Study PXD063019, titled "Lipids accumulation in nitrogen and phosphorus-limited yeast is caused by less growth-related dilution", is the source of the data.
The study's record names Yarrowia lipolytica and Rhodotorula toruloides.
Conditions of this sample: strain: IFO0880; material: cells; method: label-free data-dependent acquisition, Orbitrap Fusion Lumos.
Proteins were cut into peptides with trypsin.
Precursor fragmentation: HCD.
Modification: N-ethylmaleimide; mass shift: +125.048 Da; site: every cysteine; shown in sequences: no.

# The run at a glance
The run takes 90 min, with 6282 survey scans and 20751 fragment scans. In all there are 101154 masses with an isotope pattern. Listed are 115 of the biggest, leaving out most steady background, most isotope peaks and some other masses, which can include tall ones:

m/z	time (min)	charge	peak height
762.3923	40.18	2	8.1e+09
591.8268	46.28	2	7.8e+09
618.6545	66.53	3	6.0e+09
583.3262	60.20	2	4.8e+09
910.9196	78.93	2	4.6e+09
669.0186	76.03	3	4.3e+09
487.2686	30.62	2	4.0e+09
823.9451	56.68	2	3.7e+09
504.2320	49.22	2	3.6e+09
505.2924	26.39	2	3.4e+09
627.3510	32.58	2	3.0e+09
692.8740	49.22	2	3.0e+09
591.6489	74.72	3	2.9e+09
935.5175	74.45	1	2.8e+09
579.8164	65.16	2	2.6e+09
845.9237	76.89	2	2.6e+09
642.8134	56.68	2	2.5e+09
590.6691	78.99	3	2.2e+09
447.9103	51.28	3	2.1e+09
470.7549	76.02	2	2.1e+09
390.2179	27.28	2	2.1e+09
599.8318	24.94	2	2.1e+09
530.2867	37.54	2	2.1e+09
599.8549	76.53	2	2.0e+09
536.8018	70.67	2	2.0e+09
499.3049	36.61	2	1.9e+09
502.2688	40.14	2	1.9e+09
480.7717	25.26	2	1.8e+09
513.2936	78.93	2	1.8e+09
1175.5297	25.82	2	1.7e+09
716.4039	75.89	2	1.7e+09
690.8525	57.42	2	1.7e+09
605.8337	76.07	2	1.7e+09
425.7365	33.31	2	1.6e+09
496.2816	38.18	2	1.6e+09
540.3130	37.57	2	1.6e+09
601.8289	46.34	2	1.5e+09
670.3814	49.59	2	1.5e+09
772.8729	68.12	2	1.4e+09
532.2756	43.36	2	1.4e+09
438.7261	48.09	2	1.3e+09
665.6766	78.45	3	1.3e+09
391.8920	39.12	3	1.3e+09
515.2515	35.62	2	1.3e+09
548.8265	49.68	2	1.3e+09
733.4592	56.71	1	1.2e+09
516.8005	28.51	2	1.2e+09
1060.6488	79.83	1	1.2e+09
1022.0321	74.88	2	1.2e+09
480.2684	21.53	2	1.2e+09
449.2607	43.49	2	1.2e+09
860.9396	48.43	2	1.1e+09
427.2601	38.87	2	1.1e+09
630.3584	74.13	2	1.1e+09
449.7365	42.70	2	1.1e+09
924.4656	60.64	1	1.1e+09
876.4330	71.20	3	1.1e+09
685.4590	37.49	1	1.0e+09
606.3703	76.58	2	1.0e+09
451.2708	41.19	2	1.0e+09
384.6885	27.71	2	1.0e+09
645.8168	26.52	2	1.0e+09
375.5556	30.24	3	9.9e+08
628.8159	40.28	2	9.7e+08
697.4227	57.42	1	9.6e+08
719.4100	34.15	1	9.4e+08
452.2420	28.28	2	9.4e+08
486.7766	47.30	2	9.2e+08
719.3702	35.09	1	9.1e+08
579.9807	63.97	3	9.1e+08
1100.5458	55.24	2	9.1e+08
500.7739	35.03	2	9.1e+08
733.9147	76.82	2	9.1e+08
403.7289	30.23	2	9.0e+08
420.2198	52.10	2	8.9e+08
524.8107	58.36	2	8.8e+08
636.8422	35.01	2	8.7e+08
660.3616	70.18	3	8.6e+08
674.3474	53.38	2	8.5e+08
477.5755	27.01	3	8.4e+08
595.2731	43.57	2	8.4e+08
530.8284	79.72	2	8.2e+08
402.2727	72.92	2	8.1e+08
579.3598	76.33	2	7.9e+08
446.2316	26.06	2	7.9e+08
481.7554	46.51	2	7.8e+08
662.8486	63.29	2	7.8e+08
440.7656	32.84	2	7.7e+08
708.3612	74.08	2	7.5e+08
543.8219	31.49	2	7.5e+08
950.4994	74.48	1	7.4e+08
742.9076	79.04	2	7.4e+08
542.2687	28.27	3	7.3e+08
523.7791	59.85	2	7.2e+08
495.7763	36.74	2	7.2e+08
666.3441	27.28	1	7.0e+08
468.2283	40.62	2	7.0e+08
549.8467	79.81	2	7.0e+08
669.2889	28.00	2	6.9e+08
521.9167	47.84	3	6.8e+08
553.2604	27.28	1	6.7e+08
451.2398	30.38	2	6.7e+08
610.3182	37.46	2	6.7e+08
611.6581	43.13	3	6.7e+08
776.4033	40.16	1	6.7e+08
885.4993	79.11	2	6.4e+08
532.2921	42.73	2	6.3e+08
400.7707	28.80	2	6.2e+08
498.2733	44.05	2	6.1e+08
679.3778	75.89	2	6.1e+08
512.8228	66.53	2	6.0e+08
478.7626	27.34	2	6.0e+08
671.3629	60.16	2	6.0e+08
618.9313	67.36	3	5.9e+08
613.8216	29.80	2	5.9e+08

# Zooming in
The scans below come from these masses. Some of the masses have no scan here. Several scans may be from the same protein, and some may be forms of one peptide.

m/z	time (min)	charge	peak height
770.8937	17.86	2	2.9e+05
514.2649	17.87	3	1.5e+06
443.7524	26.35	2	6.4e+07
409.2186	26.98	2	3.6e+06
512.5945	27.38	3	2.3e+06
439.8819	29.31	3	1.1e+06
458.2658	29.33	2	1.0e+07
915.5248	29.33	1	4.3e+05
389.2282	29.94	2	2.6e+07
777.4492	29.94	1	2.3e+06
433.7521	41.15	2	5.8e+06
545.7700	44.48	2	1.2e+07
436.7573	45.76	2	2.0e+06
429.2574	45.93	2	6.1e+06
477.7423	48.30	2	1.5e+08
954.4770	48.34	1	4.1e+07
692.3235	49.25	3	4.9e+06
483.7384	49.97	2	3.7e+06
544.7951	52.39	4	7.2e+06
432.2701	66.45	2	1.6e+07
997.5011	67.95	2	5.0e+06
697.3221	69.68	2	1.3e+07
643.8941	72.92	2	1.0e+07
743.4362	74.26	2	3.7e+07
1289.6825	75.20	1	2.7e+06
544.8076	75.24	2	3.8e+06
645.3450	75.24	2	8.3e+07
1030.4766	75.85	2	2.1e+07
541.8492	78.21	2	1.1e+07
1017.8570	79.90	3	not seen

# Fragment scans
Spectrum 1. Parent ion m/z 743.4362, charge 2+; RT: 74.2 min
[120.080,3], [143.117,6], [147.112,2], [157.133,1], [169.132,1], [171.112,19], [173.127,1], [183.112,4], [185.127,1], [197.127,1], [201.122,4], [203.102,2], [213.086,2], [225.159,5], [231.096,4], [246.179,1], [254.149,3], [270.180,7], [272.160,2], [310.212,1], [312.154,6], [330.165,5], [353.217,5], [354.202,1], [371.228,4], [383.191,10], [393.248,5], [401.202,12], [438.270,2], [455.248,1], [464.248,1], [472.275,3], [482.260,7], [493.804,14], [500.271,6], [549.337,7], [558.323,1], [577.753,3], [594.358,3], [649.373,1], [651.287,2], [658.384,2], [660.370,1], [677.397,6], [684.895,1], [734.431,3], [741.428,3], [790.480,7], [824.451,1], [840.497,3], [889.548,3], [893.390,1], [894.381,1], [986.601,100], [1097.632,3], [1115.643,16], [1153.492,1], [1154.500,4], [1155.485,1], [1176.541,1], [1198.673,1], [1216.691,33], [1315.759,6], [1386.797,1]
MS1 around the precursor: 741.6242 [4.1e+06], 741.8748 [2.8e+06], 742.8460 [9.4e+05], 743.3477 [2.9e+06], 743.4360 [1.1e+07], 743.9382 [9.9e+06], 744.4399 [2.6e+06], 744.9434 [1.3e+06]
Ions assigned:
* 120.080 = immonium F
* 143.117 = a2
* 147.112 = y1
* 169.132 = int(PV-CO)
* 171.112 = b2
* 173.127 = int(VT-CO)
* 183.112 = int(VT-H2O)
* 197.127 = int(PV)
* 201.122 = int(VT)
* 203.102 = int(TE-CO)
* 213.086 = int(TE-H2O)
* 231.096 = int(TE)
* 246.179 = y2
* 254.149 = int(AVT-H2O)
* 270.180 = b3
* 272.160 = int(AVT)
* 310.212 = int(PVL)
* 312.154 = int(VTE-H2O)
* 330.165 = int(VTE)
* 353.217 = b4-H2O
* 371.228 = b4
* 393.248 = y3
* 401.202 = int(AVTE)
* 438.270 = int(PVLQ)
* 472.275 = a5
* 482.260 = b5-H2O
* 493.804 = y9 2+
* 500.271 = b5
* 549.337 = y5
* 558.323 = y10 2+
* 594.358 = int(PVLQGV)
* 649.373 = y12-H2O 2+
* 658.384 = y12 2+
* 660.370 = y6-NH3
* 677.397 = y6
* 684.895 = y13-H2O 2+
* 734.431 = precursor-H2O 2+
* 790.480 = y7
* 889.548 = y8
* 986.601 = y9
* 1097.632 = y10-H2O
* 1115.643 = y10
* 1198.673 = y11-H2O
* 1216.691 = y11
* 1315.759 = y12
* 1386.797 = y13
Proposed sequence: VAVTEPVLQGVFVK
P(correct): 0.99
Source protein: Peroxisomal ATPase PEX6 (AAT19DRAFT_10571, A0A2S9ZZ64)

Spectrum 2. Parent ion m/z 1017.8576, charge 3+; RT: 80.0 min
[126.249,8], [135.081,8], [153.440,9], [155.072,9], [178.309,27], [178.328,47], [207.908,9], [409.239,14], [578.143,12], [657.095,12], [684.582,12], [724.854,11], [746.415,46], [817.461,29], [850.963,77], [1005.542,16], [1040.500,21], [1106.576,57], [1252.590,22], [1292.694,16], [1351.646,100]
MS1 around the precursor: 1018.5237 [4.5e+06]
Ions assigned:
* 409.239 = y7 2+
* 724.854 = b15 2+
* 746.415 = y6
* 817.461 = y7
* 850.963 = y16 2+
* 1005.542 = y9
* 1040.500 = b11
* 1106.576 = y10
* 1252.590 = b13
* 1292.694 = y12
* 1351.646 = b14
Proposed sequence: STLASASPHSTPDVPPTLSVTTSAPVDFLR
P(correct): 0.90
Source protein: BY PROTMAP: gi|472581160|gb|EMS18909.1| nuclear pore complex protein Nup214 [Rhodosporidium toruloides NP11] gi|647402806|emb|CDR49007.1| RHTO0S22e01134g1_1 [Rhodosporidium toruloides] (FGENESH: predicted gene_15.166, A0A0K3CN15)

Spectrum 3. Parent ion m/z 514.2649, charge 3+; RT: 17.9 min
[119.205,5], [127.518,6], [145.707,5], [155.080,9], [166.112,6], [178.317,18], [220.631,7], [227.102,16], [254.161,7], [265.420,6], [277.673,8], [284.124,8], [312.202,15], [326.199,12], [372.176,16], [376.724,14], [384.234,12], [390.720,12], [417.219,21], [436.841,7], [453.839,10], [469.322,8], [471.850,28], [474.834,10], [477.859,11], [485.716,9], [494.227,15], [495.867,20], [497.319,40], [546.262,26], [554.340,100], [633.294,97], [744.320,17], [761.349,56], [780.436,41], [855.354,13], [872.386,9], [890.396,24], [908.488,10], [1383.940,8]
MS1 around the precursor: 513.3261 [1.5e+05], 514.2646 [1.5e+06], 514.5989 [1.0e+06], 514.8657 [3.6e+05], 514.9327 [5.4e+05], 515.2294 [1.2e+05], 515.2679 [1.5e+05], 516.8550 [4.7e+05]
Ions assigned:
* 155.080 = int(GP)
* 227.102 = int(PE)
* 277.673 = b5 2+
* 284.124 = int(GPE)
* 326.199 = b6 2+
* 372.176 = y6-H2O 2+
* 384.234 = b3
* 390.720 = b7 2+
* 417.219 = y3
* 469.322 = a4
* 485.716 = y8-NH3 2+
* 494.227 = y8 2+
* 497.319 = b4
* 546.262 = y4
* 554.340 = b5
* 633.294 = y5
* 744.320 = y6-NH3
* 761.349 = y6
* 780.436 = b7
* 872.386 = y7-H2O
* 890.396 = y7
* 908.488 = b8
Proposed sequence: VRQLGPEQSENQR
P(correct): 0.99
Source protein: BY PROTMAP: gi|472581160|gb|EMS18909.1| nuclear pore complex protein Nup214 [Rhodosporidium toruloides NP11] gi|647402806|emb|CDR49007.1| RHTO0S22e01134g1_1 [Rhodosporidium toruloides] (FGENESH: predicted gene_15.166, A0A0K3CN15)

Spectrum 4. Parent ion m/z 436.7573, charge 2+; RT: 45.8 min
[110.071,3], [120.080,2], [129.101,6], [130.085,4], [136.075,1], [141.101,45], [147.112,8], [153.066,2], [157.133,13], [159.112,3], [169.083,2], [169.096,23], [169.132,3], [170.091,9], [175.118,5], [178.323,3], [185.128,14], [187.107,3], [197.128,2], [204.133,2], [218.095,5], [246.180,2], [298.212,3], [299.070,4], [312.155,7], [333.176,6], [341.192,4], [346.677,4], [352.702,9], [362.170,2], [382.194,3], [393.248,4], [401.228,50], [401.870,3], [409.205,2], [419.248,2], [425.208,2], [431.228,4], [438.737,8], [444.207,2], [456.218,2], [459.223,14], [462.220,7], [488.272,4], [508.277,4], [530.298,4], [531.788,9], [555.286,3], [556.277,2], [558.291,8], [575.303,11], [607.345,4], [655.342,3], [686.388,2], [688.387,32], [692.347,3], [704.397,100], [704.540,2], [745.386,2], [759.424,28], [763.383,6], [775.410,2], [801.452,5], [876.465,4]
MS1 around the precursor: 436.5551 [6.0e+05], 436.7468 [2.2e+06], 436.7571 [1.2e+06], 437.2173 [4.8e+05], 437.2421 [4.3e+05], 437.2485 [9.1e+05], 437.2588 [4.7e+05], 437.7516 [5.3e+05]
Ions assigned:
* 129.101 = y1-H2O
* 130.085 = y1-NH3
* 147.112 = y1
* 157.133 = a2
* 185.128 = b2
* 298.212 = b3
* 333.176 = y3
* 444.207 = y4-H2O
* 462.220 = y4
* 575.303 = y5
* 688.387 = y6
* 759.424 = y7
Proposed sequence: IALLEGEK
P(correct): 0.95
Source protein: WD40-repeat-containing domain protein (AAT19DRAFT_13671, A0A2T0ACB2)
Further peaks fit a co-eluting peptide: APPVDFVK, 2+, precursor 436.75. Ions: b2 169.096, y2 246.180, y3 393.248, y4 508.277, y5 607.345, y6 704.397, y7 801.452

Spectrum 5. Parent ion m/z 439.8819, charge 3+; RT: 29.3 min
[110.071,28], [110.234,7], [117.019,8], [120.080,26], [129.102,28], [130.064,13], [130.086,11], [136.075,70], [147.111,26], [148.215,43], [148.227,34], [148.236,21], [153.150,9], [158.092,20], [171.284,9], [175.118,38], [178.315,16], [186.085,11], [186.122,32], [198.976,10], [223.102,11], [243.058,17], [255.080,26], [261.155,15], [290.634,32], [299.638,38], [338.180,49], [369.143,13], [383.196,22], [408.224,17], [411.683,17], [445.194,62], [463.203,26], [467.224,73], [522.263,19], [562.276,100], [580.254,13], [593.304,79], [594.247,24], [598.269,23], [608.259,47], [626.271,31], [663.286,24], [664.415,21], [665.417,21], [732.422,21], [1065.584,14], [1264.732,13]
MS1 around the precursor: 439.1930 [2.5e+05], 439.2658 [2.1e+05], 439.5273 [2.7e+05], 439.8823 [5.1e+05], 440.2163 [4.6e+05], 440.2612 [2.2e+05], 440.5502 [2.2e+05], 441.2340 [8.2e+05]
Ions assigned: none made
Proposed sequence: no confident match

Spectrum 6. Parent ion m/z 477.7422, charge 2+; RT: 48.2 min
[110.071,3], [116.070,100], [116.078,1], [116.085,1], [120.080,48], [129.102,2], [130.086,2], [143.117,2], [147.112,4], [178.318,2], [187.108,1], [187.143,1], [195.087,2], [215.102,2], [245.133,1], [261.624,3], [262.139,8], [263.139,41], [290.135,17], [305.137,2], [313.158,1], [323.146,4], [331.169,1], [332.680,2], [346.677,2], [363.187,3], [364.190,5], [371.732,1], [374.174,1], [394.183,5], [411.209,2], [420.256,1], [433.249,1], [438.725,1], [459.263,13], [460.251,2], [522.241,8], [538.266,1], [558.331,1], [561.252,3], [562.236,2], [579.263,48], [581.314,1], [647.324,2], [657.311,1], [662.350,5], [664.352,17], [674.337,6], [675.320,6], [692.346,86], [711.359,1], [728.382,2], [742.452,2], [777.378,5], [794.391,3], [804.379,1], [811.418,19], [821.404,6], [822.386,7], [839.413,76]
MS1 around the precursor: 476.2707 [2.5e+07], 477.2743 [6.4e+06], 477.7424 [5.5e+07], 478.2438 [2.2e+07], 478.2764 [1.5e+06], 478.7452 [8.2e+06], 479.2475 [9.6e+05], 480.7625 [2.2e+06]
Ions assigned:
* 110.071 = immonium H
* 116.070 = y1
* 120.080 = immonium F
* 195.087 = b2
* 261.624 = b5 2+
* 263.139 = y2
* 290.135 = b6 2+
* 305.137 = b3-H2O
* 323.146 = b3
* 346.677 = b7 2+
* 394.183 = b4
* 411.209 = b8-H2O 2+
* 433.249 = y4
* 522.241 = b5
* 561.252 = b6-H2O
* 562.236 = b6-NH3
* 579.263 = b6
* 664.352 = a7
* 674.337 = b7-H2O
* 675.320 = b7-NH3
* 692.346 = b7
* 811.418 = a8
* 821.404 = b8-H2O
* 822.386 = b8-NH3
* 839.413 = b8
Proposed sequence: HGQAQGLFP
P(correct): 0.99
Source protein: Cytochrome b-c1 complex subunit 8 (FGENESH: predicted gene_3.197, A0A061B7C7)

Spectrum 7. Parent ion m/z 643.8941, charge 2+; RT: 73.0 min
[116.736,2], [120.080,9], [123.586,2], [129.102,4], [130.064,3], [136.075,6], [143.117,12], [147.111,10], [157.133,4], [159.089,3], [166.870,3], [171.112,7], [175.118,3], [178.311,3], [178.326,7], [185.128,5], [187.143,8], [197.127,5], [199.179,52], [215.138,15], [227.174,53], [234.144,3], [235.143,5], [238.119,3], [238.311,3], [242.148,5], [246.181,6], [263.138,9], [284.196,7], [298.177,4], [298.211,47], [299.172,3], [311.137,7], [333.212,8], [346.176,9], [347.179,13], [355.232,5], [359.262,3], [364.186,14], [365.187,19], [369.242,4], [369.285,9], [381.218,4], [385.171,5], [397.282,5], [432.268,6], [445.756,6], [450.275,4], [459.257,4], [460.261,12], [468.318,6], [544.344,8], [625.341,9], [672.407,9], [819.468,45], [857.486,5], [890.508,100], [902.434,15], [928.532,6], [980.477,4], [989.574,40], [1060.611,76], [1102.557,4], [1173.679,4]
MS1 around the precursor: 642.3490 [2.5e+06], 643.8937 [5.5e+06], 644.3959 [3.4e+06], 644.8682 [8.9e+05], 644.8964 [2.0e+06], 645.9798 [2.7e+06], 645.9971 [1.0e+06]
Ions assigned:
* 120.080 = immonium F
* 129.102 = y1-H2O
* 143.117 = int(AV-CO)
* 147.111 = y1
* 157.133 = int(LA-CO)
* 171.112 = int(AV)
* 185.128 = int(LA)
* 199.179 = a2
* 227.174 = b2
* 242.148 = int(AVA)
* 246.181 = y2
* 284.196 = int(LAV)
* 298.211 = b3
* 299.172 = int(NAI)
* 355.232 = int(LAVA)
* 359.262 = y3
* 369.285 = a4
* 397.282 = b4
* 445.756 = y8 2+
* 468.318 = b5
* 544.344 = y5
* 672.407 = y6
* 819.468 = y7
* 857.486 = b8
* 890.508 = y8
* 928.532 = b9
* 989.574 = y9
* 1060.611 = y10
* 1173.679 = y11
Proposed sequence: LLAVAFQNAIVK
P(correct): 0.99
Source protein: WD40-repeat-containing domain protein (AAT19DRAFT_13671, A0A2T0ACB2)

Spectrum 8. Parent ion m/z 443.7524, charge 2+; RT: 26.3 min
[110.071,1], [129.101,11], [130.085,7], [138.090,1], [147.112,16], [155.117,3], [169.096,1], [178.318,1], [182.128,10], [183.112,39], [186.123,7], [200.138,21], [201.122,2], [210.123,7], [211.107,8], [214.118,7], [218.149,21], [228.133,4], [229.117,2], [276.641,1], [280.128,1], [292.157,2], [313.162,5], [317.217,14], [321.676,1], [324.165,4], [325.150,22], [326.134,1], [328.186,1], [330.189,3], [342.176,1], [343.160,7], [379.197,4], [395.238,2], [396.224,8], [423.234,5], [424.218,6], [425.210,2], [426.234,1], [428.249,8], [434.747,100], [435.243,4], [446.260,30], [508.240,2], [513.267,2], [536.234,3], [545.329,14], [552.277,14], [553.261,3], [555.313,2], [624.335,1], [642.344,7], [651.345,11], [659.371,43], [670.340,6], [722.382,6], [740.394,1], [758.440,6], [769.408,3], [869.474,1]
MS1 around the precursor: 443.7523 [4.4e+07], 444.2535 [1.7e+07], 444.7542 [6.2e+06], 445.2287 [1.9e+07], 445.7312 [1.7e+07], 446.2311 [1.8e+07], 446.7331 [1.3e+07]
Ions assigned:
* 129.101 = y1-H2O
* 130.085 = y1-NH3
* 147.112 = y1
* 186.123 = int(VN-CO)
* 200.138 = a2
* 201.122 = y2-NH3
* 210.123 = b2-H2O
* 211.107 = b2-NH3
* 214.118 = int(VN)
* 218.149 = y2
* 228.133 = b2
* 229.117 = int(VE)
* 317.217 = y3
* 321.676 = y6-NH3 2+
* 324.165 = b3-H2O
* 325.150 = b3-NH3
* 328.186 = int(VEV)
* 330.189 = y6 2+
* 342.176 = b3
* 343.160 = int(NVE)
* 423.234 = b4-H2O
* 424.218 = b4-NH3
* 428.249 = y4-H2O
* 434.747 = precursor-H2O 2+
* 435.243 = precursor-NH3 2+
* 446.260 = y4
* 545.329 = y5
* 552.277 = b5-H2O
* 553.261 = b5-NH3
* 642.344 = y6-NH3
* 651.345 = b6-H2O
* 659.371 = y6
* 722.382 = b7-H2O
* 740.394 = b7
* 758.440 = y7
Proposed sequence: QVNVEVAK
P(correct): 0.90

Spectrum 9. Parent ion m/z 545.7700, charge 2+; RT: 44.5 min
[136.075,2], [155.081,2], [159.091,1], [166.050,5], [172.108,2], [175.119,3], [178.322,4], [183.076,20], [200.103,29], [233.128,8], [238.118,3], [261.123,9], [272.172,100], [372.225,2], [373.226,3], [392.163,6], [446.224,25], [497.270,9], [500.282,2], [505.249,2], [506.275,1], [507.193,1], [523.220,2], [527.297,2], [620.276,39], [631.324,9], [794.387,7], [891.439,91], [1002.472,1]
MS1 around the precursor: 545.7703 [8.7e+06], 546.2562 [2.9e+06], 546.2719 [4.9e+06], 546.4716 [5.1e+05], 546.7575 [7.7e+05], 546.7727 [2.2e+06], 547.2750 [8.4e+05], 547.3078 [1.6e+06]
Ions assigned:
* 136.075 = immonium Y
* 172.108 = a2
* 175.119 = y1
* 183.076 = b2-NH3
* 200.103 = b2
* 233.128 = int(PY-CO)
* 261.123 = int(PY)
* 272.172 = y2
* 392.163 = int(PYM)
* 446.224 = y7 2+
* 500.282 = y4
* 505.249 = int(PYML)
* 523.220 = int(YMLD)
* 620.276 = int(PYMLD)
* 631.324 = y5
* 794.387 = y6
* 891.439 = y7
* 1002.472 = y8-NH3
Proposed sequence: AQPYMLDPR
P(correct): 0.99
Source protein: mRNA 3'-end-processing protein RNA14 (FGENESH: predicted gene_1.89, A0A0K3C5W3)

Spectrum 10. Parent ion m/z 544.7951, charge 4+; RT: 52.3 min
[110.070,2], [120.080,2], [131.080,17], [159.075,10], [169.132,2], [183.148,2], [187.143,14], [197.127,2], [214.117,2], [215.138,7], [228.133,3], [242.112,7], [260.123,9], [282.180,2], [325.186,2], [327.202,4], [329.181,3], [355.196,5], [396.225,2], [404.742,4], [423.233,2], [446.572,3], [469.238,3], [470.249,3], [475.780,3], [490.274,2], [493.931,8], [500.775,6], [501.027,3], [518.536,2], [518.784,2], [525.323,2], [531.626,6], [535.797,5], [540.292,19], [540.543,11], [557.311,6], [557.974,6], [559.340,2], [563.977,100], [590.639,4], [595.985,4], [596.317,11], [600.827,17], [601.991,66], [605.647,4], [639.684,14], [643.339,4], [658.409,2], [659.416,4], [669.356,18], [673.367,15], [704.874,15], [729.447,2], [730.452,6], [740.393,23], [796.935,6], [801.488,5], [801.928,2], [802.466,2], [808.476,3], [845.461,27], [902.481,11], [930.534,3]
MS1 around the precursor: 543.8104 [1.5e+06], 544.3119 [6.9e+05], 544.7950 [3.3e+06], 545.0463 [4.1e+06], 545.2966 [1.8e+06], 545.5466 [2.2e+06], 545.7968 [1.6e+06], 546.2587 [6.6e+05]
Ions assigned:
* 110.070 = immonium H
* 131.080 = a2
* 159.075 = b2
* 169.132 = int(VP-CO)
* 187.143 = int(TL-CO)
* 197.127 = int(VP)
* 215.138 = int(TL)
* 228.133 = int(LN)
* 242.112 = b3-H2O
* 260.123 = b3
* 282.180 = int(PLA)
* 325.186 = int(LNP)
* 329.181 = int(TLN)
* 355.196 = b4-H2O
* 396.225 = y7-NH3 2+
* 404.742 = y7 2+
* 446.572 = y12 3+
* 469.238 = b5-H2O
* 470.249 = y13 3+
* 475.780 = y9 2+
* 490.274 = int(PLAAH)
* 493.931 = y14 3+
* 525.323 = y4
* 531.626 = y15 3+
* 540.292 = precursor-H2O 4+
* 540.543 = precursor-NH3 4+
* 557.311 = y10 2+
* 563.977 = y16 3+
* 600.827 = y11 2+
* 601.991 = y17 3+
* 639.684 = y18 3+
* 669.356 = y12 2+
* 673.367 = y19 3+
* 704.874 = y13 2+
* 740.393 = y14 2+
* 796.935 = y15 2+
* 808.476 = y7
* 845.461 = y16 2+
* 902.481 = y17 2+
Proposed sequence: SATLNPLAAHSYAAPSVPRPR
P(correct): 0.99
Source protein: WD40-repeat-containing domain protein (AAT19DRAFT_13671, A0A2T0ACB2)

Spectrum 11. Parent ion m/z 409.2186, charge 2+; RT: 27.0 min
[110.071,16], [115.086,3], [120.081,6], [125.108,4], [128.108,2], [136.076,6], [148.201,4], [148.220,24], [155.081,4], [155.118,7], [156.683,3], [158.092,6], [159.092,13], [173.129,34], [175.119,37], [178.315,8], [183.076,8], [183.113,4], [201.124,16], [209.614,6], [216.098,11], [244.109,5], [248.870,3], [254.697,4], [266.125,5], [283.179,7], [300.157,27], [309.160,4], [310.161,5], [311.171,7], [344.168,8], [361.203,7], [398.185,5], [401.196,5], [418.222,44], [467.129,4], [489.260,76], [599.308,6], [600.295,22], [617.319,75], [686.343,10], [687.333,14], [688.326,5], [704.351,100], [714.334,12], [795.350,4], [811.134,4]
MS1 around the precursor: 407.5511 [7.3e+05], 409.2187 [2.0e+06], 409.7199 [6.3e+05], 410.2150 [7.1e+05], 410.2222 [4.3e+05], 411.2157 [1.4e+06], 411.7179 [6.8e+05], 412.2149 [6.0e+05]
Ions assigned:
* 158.092 = y1-NH3
* 159.092 = immonium W
* 173.129 = a2
* 175.119 = y1
* 183.113 = b2-H2O
* 201.124 = b2
* 216.098 = int(SQ)
* 244.109 = int(GW)
* 309.160 = y5 2+
* 311.171 = b3-H2O
* 344.168 = y2-NH3
* 361.203 = y2
* 401.196 = y3-NH3
* 418.222 = y3
* 489.260 = y4
* 600.295 = y5-NH3
* 617.319 = y5
* 686.343 = y6-H2O
* 687.333 = y6-NH3
* 704.351 = y6
Proposed sequence: LSQAGWR
P(correct): 0.99
Source protein: Uncharacterized protein (AAT19DRAFT_13306, A0A2T0AE64)

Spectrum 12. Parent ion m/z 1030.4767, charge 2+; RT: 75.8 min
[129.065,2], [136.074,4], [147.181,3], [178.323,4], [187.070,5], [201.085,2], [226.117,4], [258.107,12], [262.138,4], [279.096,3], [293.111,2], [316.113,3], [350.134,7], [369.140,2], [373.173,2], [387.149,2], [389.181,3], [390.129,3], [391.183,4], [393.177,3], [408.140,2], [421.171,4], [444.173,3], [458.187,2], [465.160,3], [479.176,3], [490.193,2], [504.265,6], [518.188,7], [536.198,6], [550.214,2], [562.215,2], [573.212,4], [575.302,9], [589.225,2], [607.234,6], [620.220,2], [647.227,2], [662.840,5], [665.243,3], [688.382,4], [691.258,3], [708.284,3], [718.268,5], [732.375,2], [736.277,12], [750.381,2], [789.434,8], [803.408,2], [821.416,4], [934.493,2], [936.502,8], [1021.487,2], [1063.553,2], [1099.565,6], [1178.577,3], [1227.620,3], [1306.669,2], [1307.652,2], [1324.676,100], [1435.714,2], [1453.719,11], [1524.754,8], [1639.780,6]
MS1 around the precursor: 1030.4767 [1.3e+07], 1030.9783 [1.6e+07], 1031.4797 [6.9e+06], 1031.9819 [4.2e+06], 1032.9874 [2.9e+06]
Ions assigned:
* 129.065 = b2
* 136.074 = immonium Y
* 187.070 = int(GE)
* 201.085 = int(AE)
* 226.117 = int(PQ)
* 258.107 = b3
* 262.138 = y2
* 279.096 = int(YD)
* 293.111 = int(EY)
* 316.113 = int(DAE)
* 350.134 = int(GEY)
* 373.173 = y3-H2O
* 389.181 = int(PQY)
* 390.129 = int(EYD-H2O)
* 391.183 = y3
* 393.177 = a4
* 408.140 = int(EYD)
* 421.171 = b4
* 465.160 = int(GEYD)
* 479.176 = int(EYDA)
* 504.265 = y4
* 518.188 = b5-H2O
* 536.198 = b5
* 575.302 = y5
* 589.225 = b6-H2O
* 607.234 = b6
* 662.840 = y11 2+
* 688.382 = y6
* 708.284 = a7
* 718.268 = b7-H2O
* 736.277 = b7
* 750.381 = int(PQYFTL)
* 789.434 = y7
* 936.502 = y8
* 1099.565 = y9
* 1227.620 = y10
* 1306.669 = y11-H2O
* 1307.652 = y11-NH3
* 1324.676 = y11
* 1435.714 = y12-H2O
* 1453.719 = y12
* 1524.754 = y13
* 1639.780 = y14
Proposed sequence: AGEYDAEPQYFTLALEDK
P(correct): 0.99
Source protein: DDT domain-containing protein (AAT19DRAFT_12960, A0A2T0AD58)

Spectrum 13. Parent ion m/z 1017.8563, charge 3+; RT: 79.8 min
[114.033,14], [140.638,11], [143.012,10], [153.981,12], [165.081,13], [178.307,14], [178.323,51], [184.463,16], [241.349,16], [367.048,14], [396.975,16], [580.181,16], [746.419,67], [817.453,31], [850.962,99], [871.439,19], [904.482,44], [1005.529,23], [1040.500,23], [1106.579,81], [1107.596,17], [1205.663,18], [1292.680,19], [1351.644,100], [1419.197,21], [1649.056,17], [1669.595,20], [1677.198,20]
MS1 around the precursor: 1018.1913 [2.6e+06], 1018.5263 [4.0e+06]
The same precursor as scan 2 and at about the same time. Shared peaks include that scan's b11, b14, y6, y7, y9, y10, y12 and y16 2+.
Ions assigned:
* 746.419 = y6
* 817.453 = y7
* 850.962 = y16 2+
* 871.439 = b18-H2O 2+
* 904.482 = y8
* 1005.529 = y9
* 1040.500 = b11
* 1106.579 = y10
* 1292.680 = y12
* 1351.644 = b14
Proposed sequence: STLASASPHSTPDVPPTLSVTTSAPVDFLR
P(correct): 0.90
Source protein: BY PROTMAP: gi|472581160|gb|EMS18909.1| nuclear pore complex protein Nup214 [Rhodosporidium toruloides NP11] gi|647402806|emb|CDR49007.1| RHTO0S22e01134g1_1 [Rhodosporidium toruloides] (FGENESH: predicted gene_15.166, A0A0K3CN15)

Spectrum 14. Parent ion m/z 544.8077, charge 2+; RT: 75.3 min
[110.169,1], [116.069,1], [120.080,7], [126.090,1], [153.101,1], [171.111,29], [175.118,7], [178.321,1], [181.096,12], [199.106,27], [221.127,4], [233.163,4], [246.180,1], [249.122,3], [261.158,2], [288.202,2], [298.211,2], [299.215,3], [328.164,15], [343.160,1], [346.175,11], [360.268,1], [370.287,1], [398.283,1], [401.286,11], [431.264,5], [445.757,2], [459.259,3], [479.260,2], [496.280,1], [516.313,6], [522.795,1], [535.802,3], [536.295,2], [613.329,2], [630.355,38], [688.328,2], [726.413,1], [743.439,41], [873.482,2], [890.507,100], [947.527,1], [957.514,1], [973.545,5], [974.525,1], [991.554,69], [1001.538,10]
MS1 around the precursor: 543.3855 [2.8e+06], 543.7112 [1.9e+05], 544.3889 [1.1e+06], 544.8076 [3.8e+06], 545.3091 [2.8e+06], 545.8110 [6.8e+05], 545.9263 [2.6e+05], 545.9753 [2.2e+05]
Ions assigned:
* 120.080 = immonium F
* 171.111 = a2
* 175.118 = y1
* 181.096 = b2-H2O
* 199.106 = b2
* 221.127 = int(TF-CO)
* 233.163 = int(FI-CO)
* 249.122 = int(TF)
* 261.158 = int(FI)
* 288.202 = y2
* 328.164 = b3-H2O
* 343.160 = int(IND)
* 346.175 = b3
* 401.286 = y3
* 431.264 = a4
* 445.757 = y7 2+
* 459.259 = b4
* 496.280 = y8 2+
* 516.313 = y4
* 535.802 = precursor-H2O 2+
* 536.295 = precursor-NH3 2+
* 613.329 = y5-NH3
* 630.355 = y5
* 688.328 = b6
* 726.413 = y6-NH3
* 743.439 = y6
* 873.482 = y7-NH3
* 890.507 = y7
* 973.545 = y8-H2O
* 974.525 = y8-NH3
* 991.554 = y8
Proposed sequence: PTFINDLLR
P(correct): 0.99
Source protein: BY PROTMAP: gi|472587117|gb|EMS24616.1| protein CWC15 [Rhodosporidium toruloides NP11] gi|647394697|emb|CDR35930.1| RHTO0S01e10396g1_1 [Rhodosporidium toruloides] (FGENESH: predicted gene_2.427, A0A0K3C9S2)

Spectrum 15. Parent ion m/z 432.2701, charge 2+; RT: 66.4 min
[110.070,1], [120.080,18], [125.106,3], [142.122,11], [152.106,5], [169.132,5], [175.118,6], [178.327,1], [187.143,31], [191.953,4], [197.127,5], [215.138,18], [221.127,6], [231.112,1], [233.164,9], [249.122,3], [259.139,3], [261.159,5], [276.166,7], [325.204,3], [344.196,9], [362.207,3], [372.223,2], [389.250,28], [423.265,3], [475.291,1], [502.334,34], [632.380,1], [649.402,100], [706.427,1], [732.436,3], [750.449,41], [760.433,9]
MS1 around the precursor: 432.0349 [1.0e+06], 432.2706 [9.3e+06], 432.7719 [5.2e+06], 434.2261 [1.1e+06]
Ions assigned:
* 120.080 = immonium F
* 175.118 = y1
* 187.143 = a2
* 197.127 = b2-H2O
* 215.138 = b2
* 221.127 = int(TF-CO)
* 231.112 = int(TF-H2O)
* 233.164 = int(FL-CO)
* 249.122 = int(TF)
* 259.139 = y2-NH3
* 261.159 = int(FL)
* 276.166 = y2
* 325.204 = y5 2+
* 344.196 = b3-H2O
* 362.207 = b3
* 372.223 = y3-NH3
* 389.250 = y3
* 423.265 = precursor-H2O 2+
* 475.291 = b4
* 502.334 = y4
* 632.380 = y5-NH3
* 649.402 = y5
* 732.436 = y6-H2O
* 750.449 = y6
Proposed sequence: LTFLLTR
P(correct): 0.99
Source protein: DDT domain-containing protein (AAT19DRAFT_12960, A0A2T0AD58)

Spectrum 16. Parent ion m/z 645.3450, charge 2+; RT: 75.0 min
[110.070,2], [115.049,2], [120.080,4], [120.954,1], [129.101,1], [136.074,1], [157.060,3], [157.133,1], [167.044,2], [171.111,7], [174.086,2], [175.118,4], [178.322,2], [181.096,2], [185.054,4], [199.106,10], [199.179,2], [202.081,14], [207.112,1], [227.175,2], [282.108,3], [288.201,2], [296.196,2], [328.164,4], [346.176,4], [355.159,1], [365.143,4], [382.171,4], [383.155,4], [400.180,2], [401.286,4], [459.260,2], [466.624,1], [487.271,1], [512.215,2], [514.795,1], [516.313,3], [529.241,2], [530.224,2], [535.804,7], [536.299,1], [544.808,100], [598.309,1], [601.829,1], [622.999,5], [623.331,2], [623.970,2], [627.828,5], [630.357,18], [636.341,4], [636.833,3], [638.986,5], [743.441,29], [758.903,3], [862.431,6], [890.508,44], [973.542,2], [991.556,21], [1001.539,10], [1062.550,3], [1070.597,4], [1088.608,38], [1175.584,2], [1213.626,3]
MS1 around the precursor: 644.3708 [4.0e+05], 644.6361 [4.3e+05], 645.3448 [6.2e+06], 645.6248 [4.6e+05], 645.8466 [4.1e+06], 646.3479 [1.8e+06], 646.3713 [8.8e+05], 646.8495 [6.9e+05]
Against scan 14, the neutral mass is about 201.07 Da heavier. The two peak together, so the shorter may have broken off the longer in the ion source. Shared peaks include scan 14's y1, y2, y3, y4, y5, y6, y7 and y8. Moved by the same mass: that scan's b2 to 400.180 (b4 here).
Ions assigned:
* 120.080 = immonium F
* 171.111 = int(PT-CO)
* 174.086 = a2
* 175.118 = y1
* 181.096 = int(PT-H2O)
* 185.054 = b2-NH3
* 199.106 = int(PT)
* 199.179 = int(LL-CO)
* 202.081 = b2
* 227.175 = int(LL)
* 282.108 = b3-NH3
* 288.201 = y2
* 328.164 = int(PTF-H2O)
* 346.176 = int(PTF)
* 382.171 = b4-H2O
* 383.155 = b4-NH3
* 400.180 = b4
* 401.286 = y3
* 459.260 = int(PTFI)
* 487.271 = y8-H2O 2+
* 516.313 = y4
* 529.241 = b5-H2O
* 530.224 = b5-NH3
* 535.804 = y9-H2O 2+
* 536.299 = y9-NH3 2+
* 544.808 = y9 2+
* 601.829 = y10 2+
* 630.357 = y5
* 636.341 = precursor-H2O 2+
* 636.833 = precursor-NH3 2+
* 743.441 = y6
* 890.508 = y7
* 973.542 = y8-H2O
* 991.556 = y8
* 1070.597 = y9-H2O
* 1088.608 = y9
Proposed sequence: SNPTFINDLLR
P(correct): 0.99
Source protein: BY PROTMAP: gi|472587117|gb|EMS24616.1| protein CWC15 [Rhodosporidium toruloides NP11] gi|647394697|emb|CDR35930.1| RHTO0S01e10396g1_1 [Rhodosporidium toruloides] (FGENESH: predicted gene_2.427, A0A0K3C9S2)

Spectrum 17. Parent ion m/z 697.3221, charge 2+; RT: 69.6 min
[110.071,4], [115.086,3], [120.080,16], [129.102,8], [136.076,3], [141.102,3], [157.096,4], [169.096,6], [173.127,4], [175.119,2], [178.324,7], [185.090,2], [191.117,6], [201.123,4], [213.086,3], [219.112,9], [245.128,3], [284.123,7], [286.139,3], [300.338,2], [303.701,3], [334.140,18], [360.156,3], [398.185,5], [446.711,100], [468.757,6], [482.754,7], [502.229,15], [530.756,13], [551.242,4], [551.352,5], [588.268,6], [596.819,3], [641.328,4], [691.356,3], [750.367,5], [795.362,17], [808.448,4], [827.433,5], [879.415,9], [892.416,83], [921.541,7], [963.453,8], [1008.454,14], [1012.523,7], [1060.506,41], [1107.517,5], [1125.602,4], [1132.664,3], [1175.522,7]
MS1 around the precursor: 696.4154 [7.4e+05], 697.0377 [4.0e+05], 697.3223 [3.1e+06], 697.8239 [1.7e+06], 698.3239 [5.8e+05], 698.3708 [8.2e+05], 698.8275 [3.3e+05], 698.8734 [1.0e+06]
Ions assigned:
* 120.080 = immonium F
* 141.102 = int(PA-CO)
* 169.096 = int(PA)
* 175.119 = y1
* 185.090 = int(DP-CO)
* 191.117 = a2
* 213.086 = int(DP)
* 219.112 = b2
* 245.128 = int(PF)
* 284.123 = int(ADP)
* 334.140 = b3
* 398.185 = y7 2+
* 446.711 = y8 2+
* 502.229 = b5
* 530.756 = y10 2+
* 551.242 = y5
* 588.268 = y11 2+
* 795.362 = y7
* 892.416 = y8
* 963.453 = y9
* 1060.506 = y10
* 1175.522 = y11
Proposed sequence: FADPAPPFGMMGR
P(correct): 0.99
Source protein: BY PROTMAP: gi|472581160|gb|EMS18909.1| nuclear pore complex protein Nup214 [Rhodosporidium toruloides NP11] gi|647402806|emb|CDR49007.1| RHTO0S22e01134g1_1 [Rhodosporidium toruloides] (FGENESH: predicted gene_15.166, A0A0K3CN15)

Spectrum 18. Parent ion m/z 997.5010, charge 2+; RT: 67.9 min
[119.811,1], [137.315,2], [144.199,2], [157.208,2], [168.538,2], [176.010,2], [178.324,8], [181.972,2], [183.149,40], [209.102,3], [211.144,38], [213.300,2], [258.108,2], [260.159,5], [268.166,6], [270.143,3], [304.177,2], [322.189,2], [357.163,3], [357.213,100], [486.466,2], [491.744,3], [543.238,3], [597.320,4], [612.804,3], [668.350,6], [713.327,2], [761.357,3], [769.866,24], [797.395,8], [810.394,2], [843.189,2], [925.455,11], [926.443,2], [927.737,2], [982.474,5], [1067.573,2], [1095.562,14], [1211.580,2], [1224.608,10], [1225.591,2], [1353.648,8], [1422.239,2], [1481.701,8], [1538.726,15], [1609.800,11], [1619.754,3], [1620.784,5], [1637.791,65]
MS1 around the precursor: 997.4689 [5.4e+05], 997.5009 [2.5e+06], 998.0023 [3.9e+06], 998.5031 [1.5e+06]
Ions assigned:
* 183.149 = int(PI-CO)
* 209.102 = b2
* 211.144 = int(PI)
* 258.108 = int(EQ)
* 260.159 = y3
* 268.166 = int(PIG)
* 304.177 = b3-H2O
* 322.189 = b3
* 357.213 = y4
* 491.744 = b9 2+
* 597.320 = b5
* 612.804 = b11 2+
* 668.350 = b6
* 761.357 = b14-NH3 2+
* 769.866 = b14 2+
* 797.395 = b7
* 810.394 = b15-H2O 2+
* 925.455 = b8
* 982.474 = b9
* 1095.562 = b10
* 1224.608 = b11
* 1353.648 = b12
* 1481.701 = b13
* 1538.726 = b14
* 1609.800 = a15
* 1620.784 = b15-NH3
* 1637.791 = b15
Proposed sequence: HAIFQAEQGLEEQGVPIGA
P(correct): 0.99
Source protein: Cytosine deaminase (FGENESH: predicted gene_6.73, A0A0K3CFL8)

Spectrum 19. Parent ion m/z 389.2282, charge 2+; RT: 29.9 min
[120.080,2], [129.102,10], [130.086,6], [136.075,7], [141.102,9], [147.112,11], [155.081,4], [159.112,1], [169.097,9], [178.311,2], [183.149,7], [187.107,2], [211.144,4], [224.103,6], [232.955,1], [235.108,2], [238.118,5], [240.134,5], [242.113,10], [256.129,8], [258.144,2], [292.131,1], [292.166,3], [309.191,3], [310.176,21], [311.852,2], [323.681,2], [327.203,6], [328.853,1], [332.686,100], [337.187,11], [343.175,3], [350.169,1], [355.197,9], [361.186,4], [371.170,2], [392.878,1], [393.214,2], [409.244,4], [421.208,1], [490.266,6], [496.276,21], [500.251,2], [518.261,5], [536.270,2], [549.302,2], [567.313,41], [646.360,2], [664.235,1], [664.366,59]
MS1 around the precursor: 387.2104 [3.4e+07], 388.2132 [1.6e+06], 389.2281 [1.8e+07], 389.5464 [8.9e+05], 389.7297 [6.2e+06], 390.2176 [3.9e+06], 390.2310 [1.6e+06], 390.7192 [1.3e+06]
Ions assigned:
* 129.102 = y1-H2O
* 130.086 = y1-NH3
* 136.075 = immonium Y
* 141.102 = int(PA-CO)
* 147.112 = y1
* 159.112 = int(SV-CO)
* 169.097 = int(PA)
* 183.149 = a2
* 187.107 = int(SV)
* 211.144 = b2
* 238.118 = int(PAS-H2O)
* 240.134 = int(ASV-H2O)
* 256.129 = int(PAS)
* 258.144 = int(ASV)
* 292.166 = y2-H2O
* 310.176 = y2
* 323.681 = y6-H2O 2+
* 332.686 = y6 2+
* 350.169 = int(SVY)
* 355.197 = int(PASV)
* 409.244 = y3
* 421.208 = int(ASVY)
* 496.276 = y4
* 518.261 = int(PASVY)
* 549.302 = y5-H2O
* 567.313 = y5
* 646.360 = y6-H2O
* 664.366 = y6
Proposed sequence: LPASVYK
P(correct): 0.98
Source protein: Cytosine deaminase (FGENESH: predicted gene_6.73, A0A0K3CFL8)

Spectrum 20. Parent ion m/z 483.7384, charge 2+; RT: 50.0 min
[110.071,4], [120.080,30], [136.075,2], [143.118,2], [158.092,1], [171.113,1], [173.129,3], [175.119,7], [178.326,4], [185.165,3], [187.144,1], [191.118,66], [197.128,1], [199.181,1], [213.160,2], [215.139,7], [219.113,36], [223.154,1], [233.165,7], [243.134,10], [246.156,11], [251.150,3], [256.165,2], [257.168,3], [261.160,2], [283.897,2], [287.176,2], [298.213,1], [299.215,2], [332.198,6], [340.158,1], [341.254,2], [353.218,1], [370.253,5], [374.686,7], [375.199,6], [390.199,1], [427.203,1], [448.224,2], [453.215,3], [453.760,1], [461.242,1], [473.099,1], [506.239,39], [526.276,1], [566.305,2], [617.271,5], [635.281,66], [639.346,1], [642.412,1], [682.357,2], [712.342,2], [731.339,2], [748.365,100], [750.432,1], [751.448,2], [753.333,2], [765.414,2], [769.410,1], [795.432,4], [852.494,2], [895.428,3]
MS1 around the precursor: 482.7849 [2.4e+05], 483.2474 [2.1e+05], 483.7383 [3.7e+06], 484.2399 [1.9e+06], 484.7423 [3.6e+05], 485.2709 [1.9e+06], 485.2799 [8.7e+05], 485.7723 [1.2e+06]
Ions assigned:
* 120.080 = immonium F
* 158.092 = y1-NH3
* 175.119 = y1
* 191.118 = a2
* 215.139 = int(LE-CO)
* 219.113 = b2
* 233.165 = int(FL-CO)
* 243.134 = int(LE)
* 246.156 = y2
* 261.160 = int(FL)
* 332.198 = b3
* 374.686 = y6 2+
* 375.199 = y3
* 390.199 = int(FLE)
* 448.224 = y7 2+
* 461.242 = b4
* 506.239 = y4
* 617.271 = y5-H2O
* 635.281 = y5
* 731.339 = y6-NH3
* 748.365 = y6
* 895.428 = y7
Proposed sequence: AFLEMEAR
P(correct): 0.99
Source protein: RHTO0S01e00364g1_1 (RHTO0S_01e00364g, A0A061ADA2)

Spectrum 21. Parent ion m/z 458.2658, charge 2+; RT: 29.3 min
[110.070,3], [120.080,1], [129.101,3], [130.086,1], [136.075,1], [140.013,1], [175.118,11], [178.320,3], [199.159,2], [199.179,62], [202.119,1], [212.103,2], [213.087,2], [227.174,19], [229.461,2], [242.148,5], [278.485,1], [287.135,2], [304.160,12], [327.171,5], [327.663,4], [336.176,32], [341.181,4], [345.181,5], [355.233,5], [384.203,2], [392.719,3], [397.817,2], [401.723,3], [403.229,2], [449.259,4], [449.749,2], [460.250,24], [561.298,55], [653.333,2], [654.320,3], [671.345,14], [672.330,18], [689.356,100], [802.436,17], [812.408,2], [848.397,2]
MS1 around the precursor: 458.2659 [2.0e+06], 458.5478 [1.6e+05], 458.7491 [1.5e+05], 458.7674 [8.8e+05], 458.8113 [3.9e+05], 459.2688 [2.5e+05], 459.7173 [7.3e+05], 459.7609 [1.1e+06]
Ions assigned:
* 175.118 = y1
* 199.179 = a2
* 227.174 = b2
* 242.148 = int(LQ)
* 287.135 = y2-NH3
* 304.160 = y2
* 336.176 = y6-H2O 2+
* 345.181 = y6 2+
* 355.233 = b3
* 392.719 = y7-H2O 2+
* 401.723 = y7 2+
* 403.229 = y3
* 449.259 = precursor-H2O 2+
* 449.749 = precursor-NH3 2+
* 460.250 = y4
* 561.298 = y5
* 671.345 = y6-H2O
* 672.330 = y6-NH3
* 689.356 = y6
* 802.436 = y7
Proposed sequence: LLQTGVER
P(correct): 0.99
Source protein: Peroxisomal ATPase PEX6 (AAT19DRAFT_10571, A0A2S9ZZ64)

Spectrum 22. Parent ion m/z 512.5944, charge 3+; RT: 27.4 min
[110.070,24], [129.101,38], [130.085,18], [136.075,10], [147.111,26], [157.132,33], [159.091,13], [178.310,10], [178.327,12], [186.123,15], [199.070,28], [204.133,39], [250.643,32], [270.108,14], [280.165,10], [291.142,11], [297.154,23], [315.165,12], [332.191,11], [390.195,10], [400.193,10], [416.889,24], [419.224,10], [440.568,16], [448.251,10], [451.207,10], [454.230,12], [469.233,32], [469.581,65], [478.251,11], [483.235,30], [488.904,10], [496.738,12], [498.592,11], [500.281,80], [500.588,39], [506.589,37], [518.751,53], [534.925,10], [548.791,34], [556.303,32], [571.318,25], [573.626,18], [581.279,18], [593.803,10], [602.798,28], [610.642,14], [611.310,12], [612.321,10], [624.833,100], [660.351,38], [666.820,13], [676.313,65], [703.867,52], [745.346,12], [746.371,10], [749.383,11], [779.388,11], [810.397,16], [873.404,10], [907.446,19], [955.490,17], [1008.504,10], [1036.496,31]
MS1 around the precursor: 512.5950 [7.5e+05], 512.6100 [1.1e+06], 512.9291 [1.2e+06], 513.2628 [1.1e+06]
Ions assigned:
* 110.070 = immonium H
* 129.101 = y1-H2O
* 130.085 = y1-NH3
* 147.111 = y1
* 159.091 = immonium W
* 186.123 = y2-H2O
* 199.070 = b2-H2O
* 204.133 = y2
* 250.643 = y5 2+
* 270.108 = b3-H2O
* 291.142 = b5 2+
* 297.154 = int(PAQ)
* 315.165 = y3-NH3
* 332.191 = y3
* 390.195 = b7 2+
* 416.889 = y11 3+
* 440.568 = y12 3+
* 469.581 = y13 3+
* 478.251 = y9 2+
* 483.235 = b8 2+
* 500.281 = y5
* 506.589 = precursor-H2O 3+
* 518.751 = b9 2+
* 556.303 = y10 2+
* 571.318 = y6
* 581.279 = b5
* 602.798 = b11 2+
* 624.833 = y11 2+
* 660.351 = y12 2+
* 666.820 = b12 2+
* 703.867 = y13 2+
* 779.388 = b7
* 955.490 = y9
* 1008.504 = a9
* 1036.496 = b9
Proposed sequence: (ac)-SSAHRPTWAPAQGK
P(correct): 0.99
Source protein: BY PROTMAP: gi|472587117|gb|EMS24616.1| protein CWC15 [Rhodosporidium toruloides NP11] gi|647394697|emb|CDR35930.1| RHTO0S01e10396g1_1 [Rhodosporidium toruloides] (FGENESH: predicted gene_2.427, A0A0K3C9S2)

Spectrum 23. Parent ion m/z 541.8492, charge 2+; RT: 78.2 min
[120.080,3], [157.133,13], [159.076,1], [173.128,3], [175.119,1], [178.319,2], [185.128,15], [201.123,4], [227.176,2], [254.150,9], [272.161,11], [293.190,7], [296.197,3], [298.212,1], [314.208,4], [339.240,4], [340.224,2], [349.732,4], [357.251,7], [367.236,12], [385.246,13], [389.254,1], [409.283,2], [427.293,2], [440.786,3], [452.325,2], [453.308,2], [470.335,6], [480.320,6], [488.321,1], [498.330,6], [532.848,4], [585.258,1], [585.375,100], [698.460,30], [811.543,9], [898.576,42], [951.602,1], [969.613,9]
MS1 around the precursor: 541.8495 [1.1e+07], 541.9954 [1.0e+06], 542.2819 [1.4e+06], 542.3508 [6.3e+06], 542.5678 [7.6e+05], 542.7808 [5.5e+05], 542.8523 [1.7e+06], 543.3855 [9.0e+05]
Ions assigned:
* 157.133 = a2
* 159.076 = int(AS)
* 173.128 = int(SL-CO)
* 175.119 = y1
* 185.128 = b2
* 201.123 = int(SL)
* 227.176 = int(LL)
* 254.150 = b3-H2O
* 272.161 = b3
* 293.190 = y5 2+
* 296.197 = int(SLL-H2O)
* 314.208 = int(SLL)
* 349.732 = y6 2+
* 357.251 = a4
* 367.236 = b4-H2O
* 385.246 = b4
* 389.254 = y3
* 440.786 = y8-H2O 2+
* 470.335 = a5
* 480.320 = b5-H2O
* 488.321 = y4
* 498.330 = b5
* 532.848 = precursor-H2O 2+
* 585.375 = y5
* 698.460 = y6
* 811.543 = y7
* 898.576 = y8
* 951.602 = y9-H2O
* 969.613 = y9
Proposed sequence: LASLLPVLTR
P(correct): 0.99
Source protein: Microbody peroxisome biogenesis protein peroxin 3 (FGENESH: predicted gene_17.16, A0A0K3CRI0)

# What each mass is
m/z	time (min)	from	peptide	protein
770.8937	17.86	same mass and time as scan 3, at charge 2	VRQLGPEQSENQR	BY PROTMAP: gi|472581160|gb|EMS18909.1| nuclear pore complex protein Nup214 [Rhodosporidium toruloides NP11] gi|647402806|emb|CDR49007.1| RHTO0S22e01134g1_1 [Rhodosporidium toruloides] (A0A0K3CN15)
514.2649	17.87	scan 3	VRQLGPEQSENQR	BY PROTMAP: gi|472581160|gb|EMS18909.1| nuclear pore complex protein Nup214 [Rhodosporidium toruloides NP11] gi|647402806|emb|CDR49007.1| RHTO0S22e01134g1_1 [Rhodosporidium toruloides] (A0A0K3CN15)
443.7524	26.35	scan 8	QVNVEVAK	-
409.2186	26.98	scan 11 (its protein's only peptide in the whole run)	LSQAGWR	Uncharacterized protein (A0A2T0AE64) (rests on one peptide)
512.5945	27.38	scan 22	(ac)-SSAHRPTWAPAQGK	BY PROTMAP: gi|472587117|gb|EMS24616.1| protein CWC15 [Rhodosporidium toruloides NP11] gi|647394697|emb|CDR35930.1| RHTO0S01e10396g1_1 [Rhodosporidium toruloides] (A0A0K3C9S2)
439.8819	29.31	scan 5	no label	-
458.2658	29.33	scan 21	LLQTGVER	Peroxisomal ATPase PEX6 (A0A2S9ZZ64)
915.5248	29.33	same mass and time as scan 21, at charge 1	LLQTGVER	Peroxisomal ATPase PEX6 (A0A2S9ZZ64)
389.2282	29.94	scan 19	LPASVYK	Cytosine deaminase (A0A0K3CFL8)
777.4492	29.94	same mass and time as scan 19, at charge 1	LPASVYK	Cytosine deaminase (A0A0K3CFL8)
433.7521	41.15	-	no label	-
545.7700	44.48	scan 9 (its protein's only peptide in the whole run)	AQPYMLDPR	mRNA 3'-end-processing protein RNA14 (A0A0K3C5W3) (rests on one peptide)
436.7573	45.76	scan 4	IALLEGEK	WD40-repeat-containing domain protein (A0A2T0ACB2)
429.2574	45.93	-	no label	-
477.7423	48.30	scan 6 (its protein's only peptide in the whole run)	HGQAQGLFP	Cytochrome b-c1 complex subunit 8 (A0A061B7C7) (rests on one peptide)
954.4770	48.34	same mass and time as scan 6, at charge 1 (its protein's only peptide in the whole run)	HGQAQGLFP	Cytochrome b-c1 complex subunit 8 (A0A061B7C7) (rests on one peptide)
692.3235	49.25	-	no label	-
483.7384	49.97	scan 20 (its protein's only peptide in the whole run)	AFLEMEAR	RHTO0S01e00364g1_1 (A0A061ADA2) (rests on one peptide)
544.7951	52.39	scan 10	SATLNPLAAHSYAAPSVPRPR	WD40-repeat-containing domain protein (A0A2T0ACB2)
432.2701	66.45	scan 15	LTFLLTR	DDT domain-containing protein (A0A2T0AD58)
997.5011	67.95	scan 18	HAIFQAEQGLEEQGVPIGA	Cytosine deaminase (A0A0K3CFL8)
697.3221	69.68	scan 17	FADPAPPFGMMGR	BY PROTMAP: gi|472581160|gb|EMS18909.1| nuclear pore complex protein Nup214 [Rhodosporidium toruloides NP11] gi|647402806|emb|CDR49007.1| RHTO0S22e01134g1_1 [Rhodosporidium toruloides] (A0A0K3CN15)
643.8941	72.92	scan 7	LLAVAFQNAIVK	WD40-repeat-containing domain protein (A0A2T0ACB2)
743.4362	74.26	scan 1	VAVTEPVLQGVFVK	Peroxisomal ATPase PEX6 (A0A2S9ZZ64)
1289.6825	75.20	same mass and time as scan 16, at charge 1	SNPTFINDLLR	BY PROTMAP: gi|472587117|gb|EMS24616.1| protein CWC15 [Rhodosporidium toruloides NP11] gi|647394697|emb|CDR35930.1| RHTO0S01e10396g1_1 [Rhodosporidium toruloides] (A0A0K3C9S2)
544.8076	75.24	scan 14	PTFINDLLR	BY PROTMAP: gi|472587117|gb|EMS24616.1| protein CWC15 [Rhodosporidium toruloides NP11] gi|647394697|emb|CDR35930.1| RHTO0S01e10396g1_1 [Rhodosporidium toruloides] (A0A0K3C9S2)
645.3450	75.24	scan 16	SNPTFINDLLR	BY PROTMAP: gi|472587117|gb|EMS24616.1| protein CWC15 [Rhodosporidium toruloides NP11] gi|647394697|emb|CDR35930.1| RHTO0S01e10396g1_1 [Rhodosporidium toruloides] (A0A0K3C9S2)
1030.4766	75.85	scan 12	AGEYDAEPQYFTLALEDK	DDT domain-containing protein (A0A2T0AD58)
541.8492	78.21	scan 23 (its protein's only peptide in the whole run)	LASLLPVLTR	Microbody peroxisome biogenesis protein peroxin 3 (A0A0K3CRI0) (rests on one peptide)
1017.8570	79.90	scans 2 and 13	STLASASPHSTPDVPPTLSVTTSAPVDFLR	BY PROTMAP: gi|472581160|gb|EMS18909.1| nuclear pore complex protein Nup214 [Rhodosporidium toruloides NP11] gi|647402806|emb|CDR49007.1| RHTO0S22e01134g1_1 [Rhodosporidium toruloides] (A0A0K3CN15)

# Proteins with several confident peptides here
- Scans 1 and 21: 2 peptides of Peroxisomal ATPase PEX6 (AAT19DRAFT_10571, A0A2S9ZZ64). These scans cover residues 179-192 and 541-548 of its 1243 residues.
- Scans 2, 3, 13 and 17: 3 peptides of BY PROTMAP: gi|472581160|gb|EMS18909.1| nuclear pore complex protein Nup214 [Rhodosporidium toruloides NP11] gi|647402806|emb|CDR49007.1| RHTO0S22e01134g1_1 [Rhodosporidium toruloides] (FGENESH: predicted gene_15.166, A0A0K3CN15). These scans cover residues 72-101, 285-297 and 1586-1598 of its 2160 residues.
- Scans 4, 7 and 10: 3 peptides of WD40-repeat-containing domain protein (AAT19DRAFT_13671, A0A2T0ACB2). These scans cover residues 90-97, 274-294 and 926-937 of its 1088 residues.
- Scans 12 and 15: 2 peptides of DDT domain-containing protein (AAT19DRAFT_12960, A0A2T0AD58). These scans cover residues 46-52 and 651-668 of its 1079 residues.
- Scans 14, 16 and 22: 3 peptides of BY PROTMAP: gi|472587117|gb|EMS24616.1| protein CWC15 [Rhodosporidium toruloides NP11] gi|647394697|emb|CDR35930.1| RHTO0S01e10396g1_1 [Rhodosporidium toruloides] (FGENESH: predicted gene_2.427, A0A0K3C9S2). These scans cover residues 2-15 and 248-258 of its 292 residues.
- Scans 18 and 19: 2 peptides of Cytosine deaminase (FGENESH: predicted gene_6.73, A0A0K3CFL8). These scans cover residues 26-44 and 82-88 of its 165 residues.